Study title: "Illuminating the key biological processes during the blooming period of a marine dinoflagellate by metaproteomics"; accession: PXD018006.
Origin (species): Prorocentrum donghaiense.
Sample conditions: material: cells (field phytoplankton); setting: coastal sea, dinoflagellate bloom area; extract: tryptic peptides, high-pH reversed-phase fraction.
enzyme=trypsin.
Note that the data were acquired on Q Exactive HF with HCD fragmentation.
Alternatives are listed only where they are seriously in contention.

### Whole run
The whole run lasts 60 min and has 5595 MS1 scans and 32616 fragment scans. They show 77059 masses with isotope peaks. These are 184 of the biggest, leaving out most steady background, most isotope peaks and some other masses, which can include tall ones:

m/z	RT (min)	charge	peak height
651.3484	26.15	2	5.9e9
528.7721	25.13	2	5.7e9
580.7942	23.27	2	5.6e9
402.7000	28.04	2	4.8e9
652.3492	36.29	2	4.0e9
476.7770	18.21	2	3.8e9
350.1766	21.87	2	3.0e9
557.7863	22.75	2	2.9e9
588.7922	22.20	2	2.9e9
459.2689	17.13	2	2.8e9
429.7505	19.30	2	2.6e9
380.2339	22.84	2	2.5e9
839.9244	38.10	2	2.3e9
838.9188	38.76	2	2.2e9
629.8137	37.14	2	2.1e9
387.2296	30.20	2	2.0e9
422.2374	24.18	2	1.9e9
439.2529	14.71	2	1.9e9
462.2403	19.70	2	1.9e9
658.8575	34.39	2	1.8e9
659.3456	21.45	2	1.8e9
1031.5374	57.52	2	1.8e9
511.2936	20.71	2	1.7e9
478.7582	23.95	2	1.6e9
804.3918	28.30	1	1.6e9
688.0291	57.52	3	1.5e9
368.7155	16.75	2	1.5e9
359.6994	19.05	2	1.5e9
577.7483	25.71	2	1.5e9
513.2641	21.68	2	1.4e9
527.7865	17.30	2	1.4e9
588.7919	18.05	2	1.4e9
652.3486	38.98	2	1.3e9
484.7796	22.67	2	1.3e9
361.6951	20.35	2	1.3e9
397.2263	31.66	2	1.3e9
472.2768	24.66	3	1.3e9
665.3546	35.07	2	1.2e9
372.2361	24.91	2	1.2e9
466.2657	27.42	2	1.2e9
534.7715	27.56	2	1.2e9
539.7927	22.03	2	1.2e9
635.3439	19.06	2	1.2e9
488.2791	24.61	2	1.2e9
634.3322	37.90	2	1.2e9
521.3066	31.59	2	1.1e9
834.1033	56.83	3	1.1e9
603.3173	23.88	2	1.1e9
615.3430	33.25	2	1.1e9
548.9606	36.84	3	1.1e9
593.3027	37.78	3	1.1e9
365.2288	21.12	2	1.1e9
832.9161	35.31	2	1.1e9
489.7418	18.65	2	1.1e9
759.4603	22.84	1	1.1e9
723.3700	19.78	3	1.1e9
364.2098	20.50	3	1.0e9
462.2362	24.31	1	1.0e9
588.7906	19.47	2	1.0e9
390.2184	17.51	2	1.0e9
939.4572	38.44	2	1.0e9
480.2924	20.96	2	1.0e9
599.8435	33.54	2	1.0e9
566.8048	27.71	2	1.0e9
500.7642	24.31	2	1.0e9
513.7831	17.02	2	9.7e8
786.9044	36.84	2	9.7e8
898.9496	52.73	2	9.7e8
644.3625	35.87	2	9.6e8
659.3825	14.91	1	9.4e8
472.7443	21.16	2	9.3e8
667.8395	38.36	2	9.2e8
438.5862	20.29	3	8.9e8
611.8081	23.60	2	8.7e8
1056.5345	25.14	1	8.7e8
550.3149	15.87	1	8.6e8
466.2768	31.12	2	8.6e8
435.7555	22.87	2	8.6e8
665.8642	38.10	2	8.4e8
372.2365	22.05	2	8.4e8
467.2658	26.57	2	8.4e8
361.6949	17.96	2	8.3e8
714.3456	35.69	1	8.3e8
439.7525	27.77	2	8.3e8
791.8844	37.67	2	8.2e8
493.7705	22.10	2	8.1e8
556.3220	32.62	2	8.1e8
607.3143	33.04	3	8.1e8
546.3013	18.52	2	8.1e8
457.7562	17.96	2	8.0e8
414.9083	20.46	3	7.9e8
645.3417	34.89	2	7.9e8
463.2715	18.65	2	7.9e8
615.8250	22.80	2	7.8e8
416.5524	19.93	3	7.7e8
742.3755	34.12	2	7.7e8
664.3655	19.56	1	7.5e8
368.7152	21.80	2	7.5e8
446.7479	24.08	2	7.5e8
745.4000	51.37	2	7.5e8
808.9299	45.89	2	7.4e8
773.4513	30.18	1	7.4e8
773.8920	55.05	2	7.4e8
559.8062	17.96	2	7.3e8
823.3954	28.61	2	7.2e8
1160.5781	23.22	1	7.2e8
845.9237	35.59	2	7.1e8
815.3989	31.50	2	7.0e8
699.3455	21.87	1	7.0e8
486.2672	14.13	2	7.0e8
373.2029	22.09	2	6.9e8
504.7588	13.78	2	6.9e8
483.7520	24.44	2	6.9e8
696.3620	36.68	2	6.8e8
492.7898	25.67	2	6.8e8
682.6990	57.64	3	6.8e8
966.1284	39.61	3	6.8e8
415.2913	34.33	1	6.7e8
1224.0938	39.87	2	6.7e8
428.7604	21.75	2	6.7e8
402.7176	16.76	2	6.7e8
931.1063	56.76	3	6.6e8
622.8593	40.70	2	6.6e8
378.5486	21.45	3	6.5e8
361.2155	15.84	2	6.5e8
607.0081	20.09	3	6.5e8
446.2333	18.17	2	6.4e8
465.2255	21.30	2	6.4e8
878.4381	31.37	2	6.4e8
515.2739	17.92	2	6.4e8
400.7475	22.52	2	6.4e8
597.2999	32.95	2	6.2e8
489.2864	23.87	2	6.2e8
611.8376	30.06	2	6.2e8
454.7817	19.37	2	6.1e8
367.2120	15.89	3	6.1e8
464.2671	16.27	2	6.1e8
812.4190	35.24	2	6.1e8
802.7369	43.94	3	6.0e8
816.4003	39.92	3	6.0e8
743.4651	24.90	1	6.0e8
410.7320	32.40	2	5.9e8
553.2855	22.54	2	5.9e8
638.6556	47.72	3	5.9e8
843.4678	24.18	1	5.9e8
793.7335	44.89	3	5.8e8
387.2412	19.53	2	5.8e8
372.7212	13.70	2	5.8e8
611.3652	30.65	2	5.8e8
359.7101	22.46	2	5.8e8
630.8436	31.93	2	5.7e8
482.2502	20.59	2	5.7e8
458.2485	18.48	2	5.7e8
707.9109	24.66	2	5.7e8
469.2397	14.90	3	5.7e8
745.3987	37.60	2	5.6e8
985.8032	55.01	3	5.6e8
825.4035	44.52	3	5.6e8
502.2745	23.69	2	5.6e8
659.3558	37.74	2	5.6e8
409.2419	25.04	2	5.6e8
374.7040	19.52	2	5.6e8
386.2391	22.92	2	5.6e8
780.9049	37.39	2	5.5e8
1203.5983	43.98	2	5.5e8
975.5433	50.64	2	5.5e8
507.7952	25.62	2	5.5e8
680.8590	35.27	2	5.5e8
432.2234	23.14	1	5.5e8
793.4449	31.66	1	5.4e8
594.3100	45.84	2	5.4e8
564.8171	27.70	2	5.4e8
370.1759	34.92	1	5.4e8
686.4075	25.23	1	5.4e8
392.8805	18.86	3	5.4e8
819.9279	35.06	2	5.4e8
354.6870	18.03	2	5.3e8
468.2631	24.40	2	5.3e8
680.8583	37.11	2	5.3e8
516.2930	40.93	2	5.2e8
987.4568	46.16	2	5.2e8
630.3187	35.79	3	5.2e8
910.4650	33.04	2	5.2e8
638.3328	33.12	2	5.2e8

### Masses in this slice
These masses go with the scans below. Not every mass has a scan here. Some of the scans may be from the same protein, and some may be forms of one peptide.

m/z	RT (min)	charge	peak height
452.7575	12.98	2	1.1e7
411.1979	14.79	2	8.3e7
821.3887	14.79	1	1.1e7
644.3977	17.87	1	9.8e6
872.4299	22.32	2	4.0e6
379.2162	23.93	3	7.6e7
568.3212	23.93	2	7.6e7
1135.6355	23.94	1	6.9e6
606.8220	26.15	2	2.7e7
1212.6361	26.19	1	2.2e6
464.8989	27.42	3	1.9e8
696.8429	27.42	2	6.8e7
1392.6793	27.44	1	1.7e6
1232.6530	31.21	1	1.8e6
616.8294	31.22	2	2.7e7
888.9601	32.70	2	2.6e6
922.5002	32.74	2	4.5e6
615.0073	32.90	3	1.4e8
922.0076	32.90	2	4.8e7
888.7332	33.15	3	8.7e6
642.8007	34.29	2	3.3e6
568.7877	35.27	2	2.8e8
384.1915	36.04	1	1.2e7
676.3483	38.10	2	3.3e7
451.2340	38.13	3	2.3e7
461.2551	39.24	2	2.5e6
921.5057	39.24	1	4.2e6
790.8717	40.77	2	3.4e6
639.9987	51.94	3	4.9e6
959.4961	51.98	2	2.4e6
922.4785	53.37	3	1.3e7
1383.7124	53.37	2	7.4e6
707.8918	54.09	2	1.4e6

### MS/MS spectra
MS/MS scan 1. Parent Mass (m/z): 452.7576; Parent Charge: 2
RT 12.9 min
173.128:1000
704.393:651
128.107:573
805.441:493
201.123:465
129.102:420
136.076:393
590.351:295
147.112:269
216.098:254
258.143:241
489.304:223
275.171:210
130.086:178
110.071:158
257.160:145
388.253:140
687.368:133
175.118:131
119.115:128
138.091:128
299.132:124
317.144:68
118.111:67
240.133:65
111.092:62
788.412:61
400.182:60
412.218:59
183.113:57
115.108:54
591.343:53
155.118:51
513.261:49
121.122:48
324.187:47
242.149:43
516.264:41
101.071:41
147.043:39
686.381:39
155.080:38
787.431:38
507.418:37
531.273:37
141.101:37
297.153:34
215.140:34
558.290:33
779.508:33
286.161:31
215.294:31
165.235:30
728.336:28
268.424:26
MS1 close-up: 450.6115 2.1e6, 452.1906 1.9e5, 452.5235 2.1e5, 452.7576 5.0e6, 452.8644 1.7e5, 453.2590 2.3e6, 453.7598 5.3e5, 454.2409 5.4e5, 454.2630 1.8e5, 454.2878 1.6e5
Peak annotations:
147.11  y1
275.17  y2
388.25  y3
489.30  y4
590.35  y5
704.39  y6
201.12  b2
129.10  y1-H2O
130.09  y1-NH3
257.16  y2-H2O
258.14  y2-NH3
686.38  y6-H2O
687.37  y6-NH3
183.11  b2-H2O
297.15  b3-H2O
173.13  a2
215.14  int. TL
216.10  int. NT
242.15  int. LQ
299.13  int. NTT-H2O
317.14  int. NTT
101.07  immonium Q
Putative peptide: SINTTLQK
Estimated confidence: very high, 98%
Alternatives: nothing close
From: ER membrane protein complex subunit 4 (PCOR1329_LOCUS58359, A0ABN9VII9, Prorocentrum cordatum)

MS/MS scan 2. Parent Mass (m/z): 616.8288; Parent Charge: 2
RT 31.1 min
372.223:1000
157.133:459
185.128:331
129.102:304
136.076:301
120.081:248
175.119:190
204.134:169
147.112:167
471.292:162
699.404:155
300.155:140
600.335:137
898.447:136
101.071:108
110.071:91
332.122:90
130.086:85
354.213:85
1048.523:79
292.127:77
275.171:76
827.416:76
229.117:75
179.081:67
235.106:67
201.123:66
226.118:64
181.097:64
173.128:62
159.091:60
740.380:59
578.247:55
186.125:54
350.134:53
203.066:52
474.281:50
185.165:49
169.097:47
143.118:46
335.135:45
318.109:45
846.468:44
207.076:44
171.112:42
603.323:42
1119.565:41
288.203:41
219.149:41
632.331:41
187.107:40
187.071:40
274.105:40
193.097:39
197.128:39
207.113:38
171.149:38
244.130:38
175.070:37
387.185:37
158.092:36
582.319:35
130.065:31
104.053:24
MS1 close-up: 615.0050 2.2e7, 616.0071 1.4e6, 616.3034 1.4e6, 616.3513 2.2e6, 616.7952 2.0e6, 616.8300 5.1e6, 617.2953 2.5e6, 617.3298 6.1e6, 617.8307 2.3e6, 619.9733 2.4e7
Peak annotations:
147.11  y1
204.13  y2
275.17  y3
372.22  y4
471.29  y5
600.34  y6
699.40  y7
846.47  y8
1048.52  y10
1119.57  y11
185.13  b2
300.16  b3
387.19  b4
129.10  y1-H2O
130.09  y1-NH3
186.13  y2-H2O
187.11  y2-NH3
354.21  y4-H2O
582.32  y6-H2O
157.13  a2
169.10  int. PA
175.07  int. DS-CO
187.07  int. AD
197.13  int. VP
201.12  int. VE-CO
203.07  int. DS
207.11  int. SF-CO
226.12  int. PAG
229.12  int. VE
235.11  int. SF
274.11  int. ADS
332.12  int. DSF-H2O
350.13  int. DSF
120.08  immonium F
Putative peptide: LADSFVEVPAGK
Estimated confidence: very high, 99%
Alternatives: nothing close
From: Acetyl-CoA carboxylase (PCOR1329_LOCUS72362, A0ABN9X0Q4, Prorocentrum cordatum)

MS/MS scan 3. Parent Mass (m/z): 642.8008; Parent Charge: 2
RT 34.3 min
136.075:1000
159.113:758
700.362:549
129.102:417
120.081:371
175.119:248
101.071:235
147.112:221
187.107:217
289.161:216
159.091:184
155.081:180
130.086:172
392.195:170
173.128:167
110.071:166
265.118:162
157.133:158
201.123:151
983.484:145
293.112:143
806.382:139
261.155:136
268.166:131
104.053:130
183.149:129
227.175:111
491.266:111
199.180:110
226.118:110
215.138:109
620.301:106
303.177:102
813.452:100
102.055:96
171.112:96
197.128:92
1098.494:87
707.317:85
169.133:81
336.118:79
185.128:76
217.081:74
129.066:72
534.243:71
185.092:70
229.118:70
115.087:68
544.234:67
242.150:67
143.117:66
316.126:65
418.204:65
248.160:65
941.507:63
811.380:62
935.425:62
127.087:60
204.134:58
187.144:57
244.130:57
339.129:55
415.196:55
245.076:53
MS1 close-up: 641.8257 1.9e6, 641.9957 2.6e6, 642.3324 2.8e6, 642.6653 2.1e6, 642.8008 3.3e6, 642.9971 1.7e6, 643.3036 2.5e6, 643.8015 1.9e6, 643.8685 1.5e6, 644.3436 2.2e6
Peak annotations:
147.11  y1
261.16  y2
392.20  y3
491.27  y4
620.30  y5
806.38  y6
935.43  y7
1098.49  y8
187.11  b2
129.10  y1-H2O
130.09  y1-NH3
244.13  y2-NH3
159.11  a2
415.20  int. WEV
544.23  int. EWEV
102.06  immonium E
104.05  immonium M
136.08  immonium Y
159.09  immonium W
Putative peptide: SVYEWEVMNK
Estimated confidence: very high, 99%
Alternatives: nothing close
From: Histidine kinase/HSP90-like ATPase domain-containing protein (PCOR1329_LOCUS72176, A0ABN9X1L7, Prorocentrum cordatum)

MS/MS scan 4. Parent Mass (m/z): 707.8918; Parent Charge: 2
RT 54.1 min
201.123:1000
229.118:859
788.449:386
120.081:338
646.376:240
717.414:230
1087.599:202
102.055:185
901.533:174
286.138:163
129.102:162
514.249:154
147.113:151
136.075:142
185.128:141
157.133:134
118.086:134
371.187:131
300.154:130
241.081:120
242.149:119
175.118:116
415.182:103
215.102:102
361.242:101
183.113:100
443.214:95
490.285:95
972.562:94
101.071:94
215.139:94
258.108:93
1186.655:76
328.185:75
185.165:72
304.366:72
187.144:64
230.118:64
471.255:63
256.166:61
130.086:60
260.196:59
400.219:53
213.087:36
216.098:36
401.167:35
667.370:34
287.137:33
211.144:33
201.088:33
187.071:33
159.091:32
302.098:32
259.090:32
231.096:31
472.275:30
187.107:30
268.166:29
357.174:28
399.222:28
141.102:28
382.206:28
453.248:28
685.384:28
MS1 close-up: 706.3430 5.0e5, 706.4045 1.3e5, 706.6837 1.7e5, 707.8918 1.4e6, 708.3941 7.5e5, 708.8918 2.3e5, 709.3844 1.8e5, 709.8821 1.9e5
Peak annotations:
147.11  y1
260.20  y2
361.24  y3
490.29  y4
646.38  y6
717.41  y7
788.45  y8
901.53  y9
972.56  y10
1087.60  y11
1186.66  y12
229.12  b2
328.19  b3
443.21  b4
514.25  b5
129.10  y1-H2O
130.09  y1-NH3
472.28  y4-H2O
201.12  a2
157.13  int. AL-CO
185.13  int. AL
187.07  int. DA
187.11  int. VD-CO
187.14  int. TL-CO
213.09  int. ET-H2O
215.10  int. VD
215.14  int. TL
231.10  int. ET
256.17  int. ALA
286.14  int. VDA
300.15  int. DAL
357.17  int. AGVE
399.22  int. IVDA
102.06  immonium E
Putative peptide: DIVDALAAGVETLK
Estimated confidence: very high, 99%
Alternatives: nothing close
From: Tubulin-specific chaperone A (PCOR1329_LOCUS4165, A0ABN9PP58, Prorocentrum cordatum)

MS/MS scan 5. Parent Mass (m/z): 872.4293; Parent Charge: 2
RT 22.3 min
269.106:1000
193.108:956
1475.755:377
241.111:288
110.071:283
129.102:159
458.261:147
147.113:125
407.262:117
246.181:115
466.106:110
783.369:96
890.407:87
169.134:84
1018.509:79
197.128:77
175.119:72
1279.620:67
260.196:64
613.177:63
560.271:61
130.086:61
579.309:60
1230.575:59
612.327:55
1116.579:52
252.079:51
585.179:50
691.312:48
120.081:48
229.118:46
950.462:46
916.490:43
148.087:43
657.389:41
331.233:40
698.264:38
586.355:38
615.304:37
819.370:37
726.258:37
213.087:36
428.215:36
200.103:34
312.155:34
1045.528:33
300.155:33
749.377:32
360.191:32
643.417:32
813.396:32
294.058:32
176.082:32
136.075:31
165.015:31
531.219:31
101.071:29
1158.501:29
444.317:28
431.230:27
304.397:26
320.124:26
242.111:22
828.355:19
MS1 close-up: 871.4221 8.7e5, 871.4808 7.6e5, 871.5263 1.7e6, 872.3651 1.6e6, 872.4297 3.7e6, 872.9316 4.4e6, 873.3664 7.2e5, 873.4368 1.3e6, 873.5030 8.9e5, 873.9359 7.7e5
Peak annotations:
147.11  y1
246.18  y2
458.26  y4
586.36  y5
657.39  y6
916.49  y8
1045.53  y9
1116.58  y10
1279.62  y11
1475.76  y13
269.11  b2
1158.50  b10
129.10  y1-H2O
130.09  y1-NH3
241.11  a2
169.13  int. PV-CO
197.13  int. PV
200.10  int. QA
213.09  int. PD
312.16  int. PDV
360.19  int. PVY
431.23  int. PVYA
560.27  int. PVYAE
691.31  int. PVYAEM
101.07  immonium Q
110.07  immonium H
136.08  immonium Y
Putative peptide: HMPVYAEMQAKPDVK
Estimated confidence: very high, 99%
Alternatives: nothing close
From: Adenosine kinase (PCOR1329_LOCUS30854, A0ABN9SMF7, Prorocentrum cordatum)

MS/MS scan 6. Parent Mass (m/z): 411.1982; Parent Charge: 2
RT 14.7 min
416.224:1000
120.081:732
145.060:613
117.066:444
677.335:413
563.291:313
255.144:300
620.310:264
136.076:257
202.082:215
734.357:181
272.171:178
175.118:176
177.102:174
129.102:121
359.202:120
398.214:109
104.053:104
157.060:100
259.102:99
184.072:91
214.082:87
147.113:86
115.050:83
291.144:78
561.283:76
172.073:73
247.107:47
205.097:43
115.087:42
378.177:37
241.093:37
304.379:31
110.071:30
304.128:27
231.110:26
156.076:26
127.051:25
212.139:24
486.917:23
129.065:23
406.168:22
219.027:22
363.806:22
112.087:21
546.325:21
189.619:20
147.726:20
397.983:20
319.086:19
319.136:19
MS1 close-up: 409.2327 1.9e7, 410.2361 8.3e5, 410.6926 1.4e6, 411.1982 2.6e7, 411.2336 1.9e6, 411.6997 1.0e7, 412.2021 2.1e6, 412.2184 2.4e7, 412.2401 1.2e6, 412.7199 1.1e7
Peak annotations:
175.12  y1
272.17  y2
359.20  y3
416.22  y4
563.29  y5
620.31  y6
677.34  y7
734.36  y8
145.06  b2
202.08  b3
259.10  b4
406.17  b5
255.14  y2-NH3
398.21  y4-H2O
127.05  b2-H2O
184.07  b3-H2O
241.09  b4-H2O
117.07  a2
231.11  a4
378.18  a5
115.05  int. GG
172.07  int. GGG
177.10  int. GF-CO
205.10  int. GF
112.09  immonium R-NH3
120.08  immonium F
Putative peptide: SGGGFGSPR
Estimated confidence: very high, 99%
Alternatives: nothing close
From: Uncharacterized protein (PCOR1329_LOCUS11393, A0ABN9QIN9, Prorocentrum cordatum)

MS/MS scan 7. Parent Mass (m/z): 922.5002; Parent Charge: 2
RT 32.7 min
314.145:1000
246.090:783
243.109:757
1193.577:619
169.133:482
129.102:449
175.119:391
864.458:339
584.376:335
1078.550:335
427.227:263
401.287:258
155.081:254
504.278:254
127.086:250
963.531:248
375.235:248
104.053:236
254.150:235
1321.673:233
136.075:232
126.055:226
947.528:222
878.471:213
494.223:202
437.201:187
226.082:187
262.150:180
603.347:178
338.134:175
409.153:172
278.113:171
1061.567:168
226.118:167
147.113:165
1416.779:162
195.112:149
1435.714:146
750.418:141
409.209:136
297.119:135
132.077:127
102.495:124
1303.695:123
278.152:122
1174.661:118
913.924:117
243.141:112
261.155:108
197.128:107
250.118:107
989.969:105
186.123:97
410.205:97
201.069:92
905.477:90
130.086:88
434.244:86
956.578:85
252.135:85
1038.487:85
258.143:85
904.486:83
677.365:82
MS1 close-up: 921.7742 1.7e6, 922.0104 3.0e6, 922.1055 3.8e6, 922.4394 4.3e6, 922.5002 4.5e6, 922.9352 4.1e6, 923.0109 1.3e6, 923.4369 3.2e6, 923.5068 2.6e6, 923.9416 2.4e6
Peak annotations:
147.11  y1
584.38  y5
947.53  y8
1061.57  y9
1174.66  y10
1303.70  y11
1416.78  y12
243.11  b2
314.15  b3
427.23  b4
129.10  y1-H2O
130.09  y1-NH3
258.14  y2-NH3
226.08  b2-NH3
297.12  b3-NH3
410.21  b4-NH3
878.47  b8-H2O
Putative peptide: NQAILEINPEHPVIQK via the M+1 peak
Estimated confidence: high, 90%
Alternatives: nothing close
From: Histidine kinase/HSP90-like ATPase domain-containing protein (PCOR1329_LOCUS72176, A0ABN9X1L7, Prorocentrum cordatum)

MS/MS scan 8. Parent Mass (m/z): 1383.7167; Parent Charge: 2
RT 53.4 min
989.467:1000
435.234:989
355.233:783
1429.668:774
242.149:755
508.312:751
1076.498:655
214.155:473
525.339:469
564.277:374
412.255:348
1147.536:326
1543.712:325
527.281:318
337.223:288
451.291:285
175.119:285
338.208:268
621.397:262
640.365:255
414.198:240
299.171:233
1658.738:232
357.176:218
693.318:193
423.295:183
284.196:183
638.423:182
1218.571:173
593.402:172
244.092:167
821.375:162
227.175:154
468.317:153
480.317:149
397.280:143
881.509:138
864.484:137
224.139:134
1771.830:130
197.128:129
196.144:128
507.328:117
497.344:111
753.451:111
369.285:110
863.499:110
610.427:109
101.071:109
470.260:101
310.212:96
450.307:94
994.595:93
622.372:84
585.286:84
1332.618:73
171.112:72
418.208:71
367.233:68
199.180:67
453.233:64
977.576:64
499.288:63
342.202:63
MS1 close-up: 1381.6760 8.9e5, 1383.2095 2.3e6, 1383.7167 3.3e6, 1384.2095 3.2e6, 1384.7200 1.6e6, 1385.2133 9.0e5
Peak annotations:
175.12  y1
435.23  y3
564.28  y4
693.32  y5
821.38  y6
989.47  y8
1076.50  y9
1147.54  y10
1218.57  y11
1332.62  y12
1429.67  y13
1543.71  y14
1658.74  y15
1771.83  y16
242.15  b2
355.23  b3
468.32  b4
525.34  b5
638.42  b6
881.51  b8
994.60  b9
418.21  y3-NH3
224.14  b2-H2O
337.22  b3-H2O
338.21  b3-NH3
450.31  b4-H2O
451.29  b4-NH3
507.33  b5-H2O
508.31  b5-NH3
621.40  b6-NH3
863.50  b8-H2O
864.48  b8-NH3
101.07  a1
214.16  a2
497.34  a5
610.43  a6
171.11  int. LG
199.18  int. IL-CO
227.18  int. IL
244.09  int. QD
284.20  int. LLG
299.17  int. GIQ
342.20  int. DLL
357.18  int. IQD
397.28  int. ILLG
412.26  int. LGIQ
414.20  int. GIQD
470.26  int. IQDL
Putative peptide: QILLGIQDLLDNPNAASPAQEEPYR via the M+1 peak
Estimated confidence: very high, 99%
Alternatives: nothing close
From: UBC core domain-containing protein (PCOR1329_LOCUS27671, A0ABN9SBF3, Prorocentrum cordatum)

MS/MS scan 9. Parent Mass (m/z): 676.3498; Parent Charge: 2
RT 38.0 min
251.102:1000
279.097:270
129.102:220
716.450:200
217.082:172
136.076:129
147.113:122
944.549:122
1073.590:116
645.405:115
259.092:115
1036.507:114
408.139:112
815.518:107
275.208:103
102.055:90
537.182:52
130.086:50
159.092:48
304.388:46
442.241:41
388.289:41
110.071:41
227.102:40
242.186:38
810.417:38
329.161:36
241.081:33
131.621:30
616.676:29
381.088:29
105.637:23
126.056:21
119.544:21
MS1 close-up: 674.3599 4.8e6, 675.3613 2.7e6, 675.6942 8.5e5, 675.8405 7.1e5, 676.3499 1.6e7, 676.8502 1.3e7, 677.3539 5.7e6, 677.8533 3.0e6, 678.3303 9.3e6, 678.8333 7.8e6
Peak annotations:
147.11  y1
275.21  y2
388.29  y3
645.41  y5
716.45  y6
815.52  y7
944.55  y8
1073.59  y9
279.10  b2
408.14  b3
537.18  b4
129.10  y1-H2O
130.09  y1-NH3
251.10  a2
241.08  int. EE-H2O
242.19  int. LK
259.09  int. EE
329.16  int. AAW
102.06  immonium E
136.08  immonium Y
159.09  immonium W
Putative peptide: DYEEVAAWLKK
Estimated confidence: very high, 99%
Alternatives: nothing close
From: Histidine kinase/HSP90-like ATPase domain-containing protein (PCOR1329_LOCUS72176, A0ABN9X1L7, Prorocentrum cordatum)

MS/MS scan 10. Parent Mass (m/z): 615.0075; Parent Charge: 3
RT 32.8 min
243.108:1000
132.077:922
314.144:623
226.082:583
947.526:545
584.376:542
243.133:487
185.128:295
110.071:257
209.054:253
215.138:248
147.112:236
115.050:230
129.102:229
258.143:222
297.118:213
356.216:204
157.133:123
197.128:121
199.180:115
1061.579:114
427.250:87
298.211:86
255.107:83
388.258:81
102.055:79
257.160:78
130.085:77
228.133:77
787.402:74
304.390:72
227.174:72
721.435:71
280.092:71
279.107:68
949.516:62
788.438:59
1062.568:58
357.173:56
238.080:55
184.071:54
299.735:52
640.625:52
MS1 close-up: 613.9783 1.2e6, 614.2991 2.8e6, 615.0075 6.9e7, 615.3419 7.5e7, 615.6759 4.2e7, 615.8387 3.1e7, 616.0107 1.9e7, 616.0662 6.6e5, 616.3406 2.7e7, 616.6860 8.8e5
Peak annotations:
147.11  y1
388.26  y3
584.38  y5
721.44  y6
947.53  y8
1061.58  y9
243.11  b2
314.14  b3
129.10  y1-H2O
130.09  y1-NH3
257.16  y2-H2O
258.14  y2-NH3
226.08  b2-NH3
297.12  b3-NH3
157.13  int. AI-CO
185.13  int. AI
197.13  int. PV
199.18  int. IL-CO
215.14  int. LE-CO
227.17  int. IL
228.13  int. IN
243.13  int. LE
298.21  int. AIL
356.22  int. ILE
102.06  immonium E
110.07  immonium H
Putative peptide: NQAILEINPEHPVIQK
Estimated confidence: very high, 99%
Alternatives: nothing close
From: Histidine kinase/HSP90-like ATPase domain-containing protein (PCOR1329_LOCUS72176, A0ABN9X1L7, Prorocentrum cordatum)

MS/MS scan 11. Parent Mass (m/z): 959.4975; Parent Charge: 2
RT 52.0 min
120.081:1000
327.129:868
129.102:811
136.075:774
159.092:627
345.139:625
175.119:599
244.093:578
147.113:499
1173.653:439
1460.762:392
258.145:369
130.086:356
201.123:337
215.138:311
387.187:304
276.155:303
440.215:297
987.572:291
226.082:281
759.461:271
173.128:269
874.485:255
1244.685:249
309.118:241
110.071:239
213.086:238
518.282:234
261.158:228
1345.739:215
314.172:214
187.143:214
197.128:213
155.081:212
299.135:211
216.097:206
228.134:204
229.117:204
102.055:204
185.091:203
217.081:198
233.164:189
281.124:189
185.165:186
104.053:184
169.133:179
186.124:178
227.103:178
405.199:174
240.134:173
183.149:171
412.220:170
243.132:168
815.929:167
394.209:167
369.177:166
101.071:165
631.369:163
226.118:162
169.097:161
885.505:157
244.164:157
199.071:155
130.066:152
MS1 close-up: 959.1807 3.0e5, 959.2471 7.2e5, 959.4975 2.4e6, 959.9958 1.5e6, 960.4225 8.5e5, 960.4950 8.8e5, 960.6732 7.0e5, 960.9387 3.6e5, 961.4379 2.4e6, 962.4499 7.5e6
Peak annotations: none made
Putative peptide: no peptide assigned

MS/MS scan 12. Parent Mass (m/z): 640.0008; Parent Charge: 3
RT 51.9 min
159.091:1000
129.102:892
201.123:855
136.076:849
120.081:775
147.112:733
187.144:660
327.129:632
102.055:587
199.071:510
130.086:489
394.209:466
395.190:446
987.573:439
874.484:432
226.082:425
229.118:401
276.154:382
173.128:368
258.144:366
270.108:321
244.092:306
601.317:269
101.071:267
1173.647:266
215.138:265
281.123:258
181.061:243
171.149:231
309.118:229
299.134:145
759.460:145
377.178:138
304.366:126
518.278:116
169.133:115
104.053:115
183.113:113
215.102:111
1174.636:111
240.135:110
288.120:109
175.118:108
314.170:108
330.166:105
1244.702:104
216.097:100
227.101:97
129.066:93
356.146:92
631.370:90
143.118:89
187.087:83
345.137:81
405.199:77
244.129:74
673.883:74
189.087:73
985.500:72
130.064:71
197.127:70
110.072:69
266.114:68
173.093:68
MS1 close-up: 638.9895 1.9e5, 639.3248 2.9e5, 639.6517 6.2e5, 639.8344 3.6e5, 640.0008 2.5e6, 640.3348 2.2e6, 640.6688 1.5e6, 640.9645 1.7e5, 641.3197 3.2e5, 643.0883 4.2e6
Peak annotations: none made
Putative peptide: unassigned

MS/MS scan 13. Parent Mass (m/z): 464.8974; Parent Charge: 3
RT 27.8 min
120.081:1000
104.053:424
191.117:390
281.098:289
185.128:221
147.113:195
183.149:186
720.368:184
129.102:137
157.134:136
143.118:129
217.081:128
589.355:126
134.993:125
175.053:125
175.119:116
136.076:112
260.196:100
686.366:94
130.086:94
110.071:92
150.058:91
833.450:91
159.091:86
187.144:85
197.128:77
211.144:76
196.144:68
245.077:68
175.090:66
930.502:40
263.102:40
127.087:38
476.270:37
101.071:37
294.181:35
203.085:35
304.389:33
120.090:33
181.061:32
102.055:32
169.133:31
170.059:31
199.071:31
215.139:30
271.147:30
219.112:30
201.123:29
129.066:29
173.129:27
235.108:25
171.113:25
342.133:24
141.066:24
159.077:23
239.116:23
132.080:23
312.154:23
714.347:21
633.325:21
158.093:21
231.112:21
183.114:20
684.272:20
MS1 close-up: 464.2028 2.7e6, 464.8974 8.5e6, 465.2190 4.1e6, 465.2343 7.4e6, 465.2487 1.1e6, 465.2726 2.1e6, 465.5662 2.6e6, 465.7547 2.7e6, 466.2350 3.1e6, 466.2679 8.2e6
Peak annotations:
147.11  y1
294.18  y2
720.37  y6
833.45  y7
930.50  y8
219.11  b2
129.10  y1-H2O
130.09  y1-NH3
191.12  a2
102.06  immonium E
110.07  immonium H
120.08  immonium F
Putative peptide: AFDEPLSTTHFK
Estimated confidence: very high, 99%
Alternatives: nothing close
From: Histidine kinase/HSP90-like ATPase domain-containing protein (PCOR1329_LOCUS72176, A0ABN9X1L7, Prorocentrum cordatum)

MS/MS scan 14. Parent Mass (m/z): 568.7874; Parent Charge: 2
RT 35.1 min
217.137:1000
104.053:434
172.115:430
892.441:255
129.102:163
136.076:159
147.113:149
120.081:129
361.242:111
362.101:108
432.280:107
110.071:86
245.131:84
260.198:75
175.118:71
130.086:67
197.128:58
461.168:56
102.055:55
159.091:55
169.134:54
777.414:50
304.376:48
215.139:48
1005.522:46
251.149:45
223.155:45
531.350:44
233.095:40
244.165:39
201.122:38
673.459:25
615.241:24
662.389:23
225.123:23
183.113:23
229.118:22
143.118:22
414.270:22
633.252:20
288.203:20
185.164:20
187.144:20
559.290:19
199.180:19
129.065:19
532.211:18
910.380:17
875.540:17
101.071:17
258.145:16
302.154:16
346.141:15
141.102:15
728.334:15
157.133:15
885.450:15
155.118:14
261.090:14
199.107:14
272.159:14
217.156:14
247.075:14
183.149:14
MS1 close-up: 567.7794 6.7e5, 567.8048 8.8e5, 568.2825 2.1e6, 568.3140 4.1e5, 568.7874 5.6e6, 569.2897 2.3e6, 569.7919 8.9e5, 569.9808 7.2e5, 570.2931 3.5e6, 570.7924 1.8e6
Peak annotations: none made
Putative peptide: no confident match

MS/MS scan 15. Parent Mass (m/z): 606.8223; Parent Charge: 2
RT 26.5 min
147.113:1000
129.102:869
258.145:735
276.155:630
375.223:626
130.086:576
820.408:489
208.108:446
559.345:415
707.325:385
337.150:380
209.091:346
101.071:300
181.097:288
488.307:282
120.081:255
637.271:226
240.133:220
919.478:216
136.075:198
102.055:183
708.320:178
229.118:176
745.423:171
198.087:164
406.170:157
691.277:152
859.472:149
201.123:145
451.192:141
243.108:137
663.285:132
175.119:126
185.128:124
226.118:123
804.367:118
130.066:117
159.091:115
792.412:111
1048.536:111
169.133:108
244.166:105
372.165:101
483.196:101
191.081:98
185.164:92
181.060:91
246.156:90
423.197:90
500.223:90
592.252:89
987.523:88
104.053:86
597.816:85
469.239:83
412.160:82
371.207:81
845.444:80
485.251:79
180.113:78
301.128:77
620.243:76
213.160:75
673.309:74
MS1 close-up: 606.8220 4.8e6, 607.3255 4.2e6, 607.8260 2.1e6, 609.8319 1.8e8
Peak annotations:
147.11  y1
276.16  y2
375.22  y3
488.31  y4
559.35  y5
745.42  y6
859.47  y7
987.52  y8
226.12  b2
129.10  y1-H2O
130.09  y1-NH3
258.15  y2-H2O
208.11  b2-H2O
209.09  b2-NH3
337.15  b3-NH3
451.19  b4-NH3
637.27  b5-NH3
707.33  b6-H2O
820.41  b7-H2O
919.48  b8-H2O
101.07  a1
597.82  parent-H2O²⁺
185.13  int. AI
185.16  int. IV-CO
201.12  int. VE-CO
213.16  int. IV
229.12  int. VE
243.11  int. QN
301.13  int. NW
371.21  int. WAI
372.17  int. NWA
485.25  int. NWAI
500.22  int. QNWA
102.06  immonium E
159.09  immonium W
Putative peptide: QPQNWAIVEK
Estimated confidence: very high, 99%
Alternatives: nothing close
From: a variant or close relative of Adenosine kinase (PCOR1329_LOCUS30854, A0ABN9SMF7, Prorocentrum cordatum)

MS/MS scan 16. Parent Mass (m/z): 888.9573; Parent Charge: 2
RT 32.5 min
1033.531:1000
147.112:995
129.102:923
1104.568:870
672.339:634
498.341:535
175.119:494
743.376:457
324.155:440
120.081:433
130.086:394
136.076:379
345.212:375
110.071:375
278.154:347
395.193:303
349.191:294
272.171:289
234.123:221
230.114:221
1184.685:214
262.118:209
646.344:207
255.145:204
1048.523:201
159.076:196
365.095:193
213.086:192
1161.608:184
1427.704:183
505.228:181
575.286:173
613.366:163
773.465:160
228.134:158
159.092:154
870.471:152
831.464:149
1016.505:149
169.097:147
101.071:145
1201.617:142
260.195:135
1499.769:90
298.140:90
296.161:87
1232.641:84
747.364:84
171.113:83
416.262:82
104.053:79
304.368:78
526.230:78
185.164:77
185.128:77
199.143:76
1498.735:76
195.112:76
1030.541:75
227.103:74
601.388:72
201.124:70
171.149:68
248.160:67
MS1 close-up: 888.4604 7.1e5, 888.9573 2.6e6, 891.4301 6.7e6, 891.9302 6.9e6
Peak annotations:
147.11  y1
278.15  y2
349.19  y3
575.29  y5
672.34  y6
743.38  y7
601.39  b5
831.46  b7
1033.53  b9
1104.57  b10
1201.62  b11
1427.70  b13
1498.74  b14
129.10  y1-H2O
130.09  y1-NH3
1016.51  b9-NH3
169.10  int. AP
185.13  int. LA
195.11  int. PP
227.10  int. PE
298.14  int. PEA
324.16  int. PPE
395.19  int. APPE
526.23  int. PPEAM
104.05  immonium M
120.08  immonium F
Putative peptide: RFLALTESDAPPEAMK via the M+1 peak
Estimated confidence: very high, 99%
Alternatives: nothing close
From: Histidine kinase/HSP90-like ATPase domain-containing protein (PCOR1329_LOCUS72176, A0ABN9X1L7, Prorocentrum cordatum)

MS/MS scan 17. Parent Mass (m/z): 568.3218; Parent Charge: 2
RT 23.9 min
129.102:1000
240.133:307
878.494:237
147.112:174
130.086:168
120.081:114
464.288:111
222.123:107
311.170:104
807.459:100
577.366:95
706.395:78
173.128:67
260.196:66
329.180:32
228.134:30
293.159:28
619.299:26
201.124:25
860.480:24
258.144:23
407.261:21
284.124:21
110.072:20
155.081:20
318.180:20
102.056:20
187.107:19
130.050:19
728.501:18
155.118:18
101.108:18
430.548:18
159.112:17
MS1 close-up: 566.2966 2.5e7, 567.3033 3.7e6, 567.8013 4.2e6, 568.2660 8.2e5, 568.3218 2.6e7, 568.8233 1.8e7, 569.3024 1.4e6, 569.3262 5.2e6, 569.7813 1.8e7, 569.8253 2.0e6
Peak annotations:
147.11  y1
260.20  y2
407.26  y3
464.29  y4
577.37  y5
807.46  y7
878.49  y8
258.14  b2
329.18  b3
129.10  y1-H2O
130.09  y1-NH3
860.48  y8-H2O
240.13  b2-H2O
311.17  b3-H2O
102.06  a1
318.18  int. IGF
101.11  immonium K
120.08  immonium F
Putative peptide: EKATEIGFIK
Estimated confidence: very high, 99%
Alternatives: nothing close
From: Ubiquitin-like domain-containing protein (PCOR1329_LOCUS57875, A0ABN9VGQ4, Prorocentrum cordatum)

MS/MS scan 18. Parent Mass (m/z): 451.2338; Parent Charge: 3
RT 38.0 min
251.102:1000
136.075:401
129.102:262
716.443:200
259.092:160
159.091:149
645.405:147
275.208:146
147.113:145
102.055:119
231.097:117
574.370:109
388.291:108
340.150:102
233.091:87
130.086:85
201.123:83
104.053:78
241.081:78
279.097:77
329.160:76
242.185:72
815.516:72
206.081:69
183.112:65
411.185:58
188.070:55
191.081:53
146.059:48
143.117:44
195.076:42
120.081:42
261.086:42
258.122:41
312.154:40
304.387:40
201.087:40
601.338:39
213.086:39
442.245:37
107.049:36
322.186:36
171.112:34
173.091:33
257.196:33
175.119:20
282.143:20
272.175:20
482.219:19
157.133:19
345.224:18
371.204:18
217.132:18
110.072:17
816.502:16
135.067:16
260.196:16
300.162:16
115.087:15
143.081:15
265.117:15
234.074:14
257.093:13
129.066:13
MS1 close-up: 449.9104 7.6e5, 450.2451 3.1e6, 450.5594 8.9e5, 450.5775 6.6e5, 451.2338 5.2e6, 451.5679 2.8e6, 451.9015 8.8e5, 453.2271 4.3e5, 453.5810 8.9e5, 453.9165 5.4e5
Same neutral mass as scan 9, in a different charge state and at about the same time. The peaks in common include scan 9's b2, y1, y2, y3, y5, y6 and y7.
Peak annotations:
147.11  y1
275.21  y2
388.29  y3
574.37  y4
645.41  y5
716.44  y6
815.52  y7
279.10  b2
129.10  y1-H2O
130.09  y1-NH3
257.20  y2-H2O
261.09  b2-H2O
251.10  a2
115.09  int. AA-CO
143.08  int. AA
143.12  int. VA-CO
171.11  int. VA
231.10  int. EE-CO
241.08  int. EE-H2O
242.19  int. LK
258.12  int. AW
259.09  int. EE
329.16  int. AAW
371.20  int. AWL
442.25  int. AAWL
102.06  immonium E
136.08  immonium Y
159.09  immonium W
Putative peptide: DYEEVAAWLKK
Estimated confidence: very high, 99%
Alternatives: nothing close
From: Histidine kinase/HSP90-like ATPase domain-containing protein (PCOR1329_LOCUS72176, A0ABN9X1L7, Prorocentrum cordatum)

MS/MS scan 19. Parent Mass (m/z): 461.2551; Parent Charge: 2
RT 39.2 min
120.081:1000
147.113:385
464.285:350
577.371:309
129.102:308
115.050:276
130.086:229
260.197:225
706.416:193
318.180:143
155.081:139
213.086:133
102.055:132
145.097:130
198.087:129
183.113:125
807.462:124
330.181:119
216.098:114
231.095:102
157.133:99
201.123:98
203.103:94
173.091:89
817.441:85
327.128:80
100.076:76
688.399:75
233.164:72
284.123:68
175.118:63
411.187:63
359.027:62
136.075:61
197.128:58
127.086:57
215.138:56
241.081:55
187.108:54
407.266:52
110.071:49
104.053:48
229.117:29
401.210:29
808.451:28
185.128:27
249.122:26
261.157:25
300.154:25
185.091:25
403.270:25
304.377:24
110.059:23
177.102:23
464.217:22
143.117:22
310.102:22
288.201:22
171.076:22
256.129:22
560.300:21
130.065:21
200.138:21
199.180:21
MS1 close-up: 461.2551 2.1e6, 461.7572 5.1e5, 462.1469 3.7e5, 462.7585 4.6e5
Relative to scan 17, this peptide measures about 214.13 Da lighter. The peaks in common include that scan's y1, y2, y3, y4, y5 and y7. Moved by the same mass: scan 17's b3 to 115.05 (b1 here).
Peak annotations:
147.11  y1
260.20  y2
407.27  y3
464.29  y4
577.37  y5
706.42  y6
807.46  y7
115.05  b1
216.10  b2
129.10  y1-H2O
130.09  y1-NH3
688.40  y6-H2O
198.09  b2-H2O
327.13  b3-H2O
233.16  int. FI-CO
261.16  int. FI
300.15  int. EIG
318.18  int. IGF
102.06  immonium E
120.08  immonium F
Putative peptide: (carb)-ATEIGFIK
Estimated confidence: high, 85%
Alternatives: nothing close
From: Ubiquitin-like domain-containing protein (PCOR1329_LOCUS57875, A0ABN9VGQ4, Prorocentrum cordatum)

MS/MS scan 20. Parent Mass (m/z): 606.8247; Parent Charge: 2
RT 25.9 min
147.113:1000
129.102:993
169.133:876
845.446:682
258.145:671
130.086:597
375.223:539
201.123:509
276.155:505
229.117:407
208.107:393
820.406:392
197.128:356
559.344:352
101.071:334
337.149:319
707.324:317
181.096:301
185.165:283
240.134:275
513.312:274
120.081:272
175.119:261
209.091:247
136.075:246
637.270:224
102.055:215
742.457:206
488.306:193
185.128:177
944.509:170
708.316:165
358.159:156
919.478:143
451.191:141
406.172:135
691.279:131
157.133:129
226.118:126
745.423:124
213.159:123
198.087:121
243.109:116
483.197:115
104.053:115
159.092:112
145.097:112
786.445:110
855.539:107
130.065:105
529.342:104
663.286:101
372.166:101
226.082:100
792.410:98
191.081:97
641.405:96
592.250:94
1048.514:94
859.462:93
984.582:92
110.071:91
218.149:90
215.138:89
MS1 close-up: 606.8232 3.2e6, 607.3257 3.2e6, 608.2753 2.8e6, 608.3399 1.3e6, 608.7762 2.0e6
The same precursor as scan 15. Recurring here: scan 15's b2, y1, y2, y3, y4, y5, y6 and y7.
Peak annotations:
147.11  y1
276.16  y2
375.22  y3
488.31  y4
559.34  y5
745.42  y6
859.46  y7
226.12  b2
129.10  y1-H2O
130.09  y1-NH3
258.15  y2-H2O
208.11  b2-H2O
209.09  b2-NH3
337.15  b3-NH3
451.19  b4-NH3
637.27  b5-NH3
707.32  b6-H2O
820.41  b7-H2O
919.48  b8-H2O
1048.51  b9-H2O
101.07  a1
157.13  int. AI-CO
185.13  int. AI
185.17  int. IV-CO
201.12  int. VE-CO
213.16  int. IV
229.12  int. VE
243.11  int. QN
372.17  int. NWA
102.06  immonium E
159.09  immonium W
Putative peptide: QPQNWAIVEK
Estimated confidence: very high, 99%
Alternatives: nothing close
From: a variant or close relative of Adenosine kinase (PCOR1329_LOCUS30854, A0ABN9SMF7, Prorocentrum cordatum)

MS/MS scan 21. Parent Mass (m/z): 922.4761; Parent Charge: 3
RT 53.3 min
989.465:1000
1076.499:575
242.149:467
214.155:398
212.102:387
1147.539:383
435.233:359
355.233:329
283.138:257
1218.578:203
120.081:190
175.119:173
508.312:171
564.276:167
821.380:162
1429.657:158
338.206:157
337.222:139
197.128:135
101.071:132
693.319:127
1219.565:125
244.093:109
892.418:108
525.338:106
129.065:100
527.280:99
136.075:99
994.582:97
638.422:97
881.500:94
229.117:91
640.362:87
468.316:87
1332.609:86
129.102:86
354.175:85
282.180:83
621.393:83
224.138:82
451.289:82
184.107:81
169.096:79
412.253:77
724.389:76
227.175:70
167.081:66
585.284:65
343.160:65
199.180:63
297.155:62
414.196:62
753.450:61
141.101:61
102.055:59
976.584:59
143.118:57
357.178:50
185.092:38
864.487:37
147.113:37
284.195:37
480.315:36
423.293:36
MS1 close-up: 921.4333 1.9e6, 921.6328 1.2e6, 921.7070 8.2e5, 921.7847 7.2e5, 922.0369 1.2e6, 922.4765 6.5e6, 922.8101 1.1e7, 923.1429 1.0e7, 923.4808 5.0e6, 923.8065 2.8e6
Peak annotations:
175.12  y1
435.23  y3
564.28  y4
693.32  y5
821.38  y6
892.42  y7
989.47  y8
1076.50  y9
1147.54  y10
1218.58  y11
1332.61  y12
1429.66  y13
242.15  b2
355.23  b3
468.32  b4
525.34  b5
638.42  b6
881.50  b8
994.58  b9
224.14  b2-H2O
337.22  b3-H2O
338.21  b3-NH3
451.29  b4-NH3
508.31  b5-NH3
621.39  b6-NH3
864.49  b8-NH3
976.58  b9-H2O
101.07  a1
214.16  a2
141.10  int. PA-CO
167.08  int. SP-H2O
169.10  int. PA
184.11  int. NP-CO
185.09  int. SP
199.18  int. IL-CO
212.10  int. NP
227.18  int. IL
229.12  int. DL
244.09  int. QD
283.14  int. PNA
284.20  int. LLG
297.16  int. PAQ
343.16  int. LDN
354.18  int. PNAA
357.18  int. IQD
412.25  int. LGIQ
414.20  int. GIQD
102.06  immonium E
136.08  immonium Y
Putative peptide: QILLGIQDLLDNPNAASPAQEEPYR
Estimated confidence: very high, 99%
Alternatives: nothing close
From: UBC core domain-containing protein (PCOR1329_LOCUS27671, A0ABN9SBF3, Prorocentrum cordatum)

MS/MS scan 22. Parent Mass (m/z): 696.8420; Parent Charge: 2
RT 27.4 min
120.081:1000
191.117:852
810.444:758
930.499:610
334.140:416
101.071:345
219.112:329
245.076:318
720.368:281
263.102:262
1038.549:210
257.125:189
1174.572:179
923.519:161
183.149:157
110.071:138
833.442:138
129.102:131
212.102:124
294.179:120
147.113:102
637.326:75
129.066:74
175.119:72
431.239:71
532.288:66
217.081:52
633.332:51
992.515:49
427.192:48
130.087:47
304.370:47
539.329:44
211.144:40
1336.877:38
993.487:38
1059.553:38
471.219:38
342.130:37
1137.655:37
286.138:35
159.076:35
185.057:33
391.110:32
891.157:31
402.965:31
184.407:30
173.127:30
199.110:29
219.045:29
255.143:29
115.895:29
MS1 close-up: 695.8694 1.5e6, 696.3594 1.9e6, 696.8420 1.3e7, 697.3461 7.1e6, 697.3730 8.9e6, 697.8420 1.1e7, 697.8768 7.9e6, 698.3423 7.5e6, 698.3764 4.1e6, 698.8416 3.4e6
Same neutral mass as scan 13, in a different charge state and at about the same time. The peaks in common include scan 13's b2, y1, y2, y6, y7 and y8.
Peak annotations:
147.11  y1
294.18  y2
431.24  y3
532.29  y4
633.33  y5
720.37  y6
833.44  y7
930.50  y8
1059.55  y9
1174.57  y10
219.11  b2
334.14  b3
129.10  y1-H2O
130.09  y1-NH3
191.12  a2
183.15  int. PL-CO
211.14  int. PL
217.08  int. DE-CO
245.08  int. DE
263.10  int. FD
342.13  int. DEP
427.19  int. STTH
637.33  int. PLSTTH
110.07  immonium H
120.08  immonium F
Putative peptide: AFDEPLSTTHFK
Estimated confidence: very high, 99%
Alternatives: nothing close
From: Histidine kinase/HSP90-like ATPase domain-containing protein (PCOR1329_LOCUS72176, A0ABN9X1L7, Prorocentrum cordatum)

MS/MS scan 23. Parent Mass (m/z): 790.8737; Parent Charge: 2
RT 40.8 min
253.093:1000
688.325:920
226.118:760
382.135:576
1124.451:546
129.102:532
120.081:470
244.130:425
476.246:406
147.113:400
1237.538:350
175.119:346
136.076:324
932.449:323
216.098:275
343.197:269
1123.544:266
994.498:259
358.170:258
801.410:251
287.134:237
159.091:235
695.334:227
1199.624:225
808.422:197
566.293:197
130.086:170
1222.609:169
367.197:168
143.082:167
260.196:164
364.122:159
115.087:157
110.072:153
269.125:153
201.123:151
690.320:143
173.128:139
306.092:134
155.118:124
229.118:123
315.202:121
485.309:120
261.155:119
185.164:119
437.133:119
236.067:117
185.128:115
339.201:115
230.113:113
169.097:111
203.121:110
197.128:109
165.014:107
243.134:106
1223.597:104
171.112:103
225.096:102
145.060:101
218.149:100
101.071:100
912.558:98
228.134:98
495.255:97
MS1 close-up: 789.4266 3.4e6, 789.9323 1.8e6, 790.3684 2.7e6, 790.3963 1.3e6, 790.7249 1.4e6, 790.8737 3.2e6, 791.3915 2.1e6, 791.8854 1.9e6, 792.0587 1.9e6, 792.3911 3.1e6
Peak annotations:
147.11  y1
261.16  y2
690.32  y5
1199.62  y9
253.09  b2
382.14  b3
129.10  y1-H2O
130.09  y1-NH3
244.13  y2-NH3
364.12  b3-H2O
225.10  a2
110.07  immonium H
159.09  immonium W
Putative peptide: DHEPLWIENWNK
Estimated confidence: high, 90%
Alternatives: nothing close
From: a variant or close relative of Uncharacterized protein (PCOR1329_LOCUS11393, A0ABN9QIN9, Prorocentrum cordatum)

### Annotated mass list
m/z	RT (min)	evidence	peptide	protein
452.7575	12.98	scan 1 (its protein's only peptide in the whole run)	SINTTLQK	ER membrane protein complex subunit 4 (A0ABN9VII9) (rests on one peptide)
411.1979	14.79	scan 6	SGGGFGSPR	Uncharacterized protein (A0ABN9QIN9)
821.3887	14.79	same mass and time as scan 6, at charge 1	SGGGFGSPR	Uncharacterized protein (A0ABN9QIN9)
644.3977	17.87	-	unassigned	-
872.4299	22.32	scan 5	HMPVYAEMQAKPDVK	Adenosine kinase (A0ABN9SMF7)
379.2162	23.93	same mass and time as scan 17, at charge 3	EKATEIGFIK	Ubiquitin-like domain-containing protein (A0ABN9VGQ4)
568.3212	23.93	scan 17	EKATEIGFIK	Ubiquitin-like domain-containing protein (A0ABN9VGQ4)
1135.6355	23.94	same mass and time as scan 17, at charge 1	EKATEIGFIK	Ubiquitin-like domain-containing protein (A0ABN9VGQ4)
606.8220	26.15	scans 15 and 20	QPQNWAIVEK	a variant or close relative of Adenosine kinase (A0ABN9SMF7)
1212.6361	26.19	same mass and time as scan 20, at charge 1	QPQNWAIVEK	a variant or close relative of Adenosine kinase (A0ABN9SMF7)
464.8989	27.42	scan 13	AFDEPLSTTHFK	Histidine kinase/HSP90-like ATPase domain-containing protein (A0ABN9X1L7)
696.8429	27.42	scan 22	AFDEPLSTTHFK	Histidine kinase/HSP90-like ATPase domain-containing protein (A0ABN9X1L7)
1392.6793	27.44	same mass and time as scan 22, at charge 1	AFDEPLSTTHFK	Histidine kinase/HSP90-like ATPase domain-containing protein (A0ABN9X1L7)
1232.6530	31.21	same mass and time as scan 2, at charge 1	LADSFVEVPAGK	Acetyl-CoA carboxylase (A0ABN9X0Q4)
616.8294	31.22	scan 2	LADSFVEVPAGK	Acetyl-CoA carboxylase (A0ABN9X0Q4)
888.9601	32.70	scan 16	RFLALTESDAPPEAMK via the M+1 peak	Histidine kinase/HSP90-like ATPase domain-containing protein (A0ABN9X1L7)
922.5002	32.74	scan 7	NQAILEINPEHPVIQK via the M+1 peak	Histidine kinase/HSP90-like ATPase domain-containing protein (A0ABN9X1L7)
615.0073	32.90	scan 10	NQAILEINPEHPVIQK	Histidine kinase/HSP90-like ATPase domain-containing protein (A0ABN9X1L7)
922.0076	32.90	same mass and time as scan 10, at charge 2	NQAILEINPEHPVIQK	Histidine kinase/HSP90-like ATPase domain-containing protein (A0ABN9X1L7)
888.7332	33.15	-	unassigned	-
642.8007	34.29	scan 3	SVYEWEVMNK	Histidine kinase/HSP90-like ATPase domain-containing protein (A0ABN9X1L7)
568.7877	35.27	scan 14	unassigned	-
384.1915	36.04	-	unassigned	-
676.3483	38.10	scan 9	DYEEVAAWLKK	Histidine kinase/HSP90-like ATPase domain-containing protein (A0ABN9X1L7)
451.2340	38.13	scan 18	DYEEVAAWLKK	Histidine kinase/HSP90-like ATPase domain-containing protein (A0ABN9X1L7)
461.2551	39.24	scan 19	(carb)-ATEIGFIK	Ubiquitin-like domain-containing protein (A0ABN9VGQ4)
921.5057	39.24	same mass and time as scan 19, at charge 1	(carb)-ATEIGFIK	Ubiquitin-like domain-containing protein (A0ABN9VGQ4)
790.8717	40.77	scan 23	DHEPLWIENWNK	a variant or close relative of Uncharacterized protein (A0ABN9QIN9)
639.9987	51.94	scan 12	unassigned	-
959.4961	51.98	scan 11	unassigned	-
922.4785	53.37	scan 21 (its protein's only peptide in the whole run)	QILLGIQDLLDNPNAASPAQEEPYR	UBC core domain-containing protein (A0ABN9SBF3) (rests on one peptide)
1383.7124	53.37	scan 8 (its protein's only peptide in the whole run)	QILLGIQDLLDNPNAASPAQEEPYR via the M+1 peak	UBC core domain-containing protein (A0ABN9SBF3) (rests on one peptide)
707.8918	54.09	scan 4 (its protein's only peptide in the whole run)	DIVDALAAGVETLK	Tubulin-specific chaperone A (A0ABN9PP58) (rests on one peptide)

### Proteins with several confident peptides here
- Scans 3, 7, 9, 10, 13, 16, 18 and 22: 5 peptides of Histidine kinase/HSP90-like ATPase domain-containing protein (PCOR1329_LOCUS72176, A0ABN9X1L7, Prorocentrum cordatum). These scans cover residues 31-46, 793-802, 829-840, 1080-1090 and 1146-1161 of its 1226 residues.
- Scans 5, 15 and 20: 2 peptides of Adenosine kinase (PCOR1329_LOCUS30854, A0ABN9SMF7, Prorocentrum cordatum) or of its close relatives.
- Scans 6 and 23: 2 peptides of Uncharacterized protein (PCOR1329_LOCUS11393, A0ABN9QIN9, Prorocentrum cordatum) or of its close relatives.
- Scans 17 and 19: 2 peptides of Ubiquitin-like domain-containing protein (PCOR1329_LOCUS57875, A0ABN9VGQ4, Prorocentrum cordatum). These scans cover residues 159-168 of its 170 residues.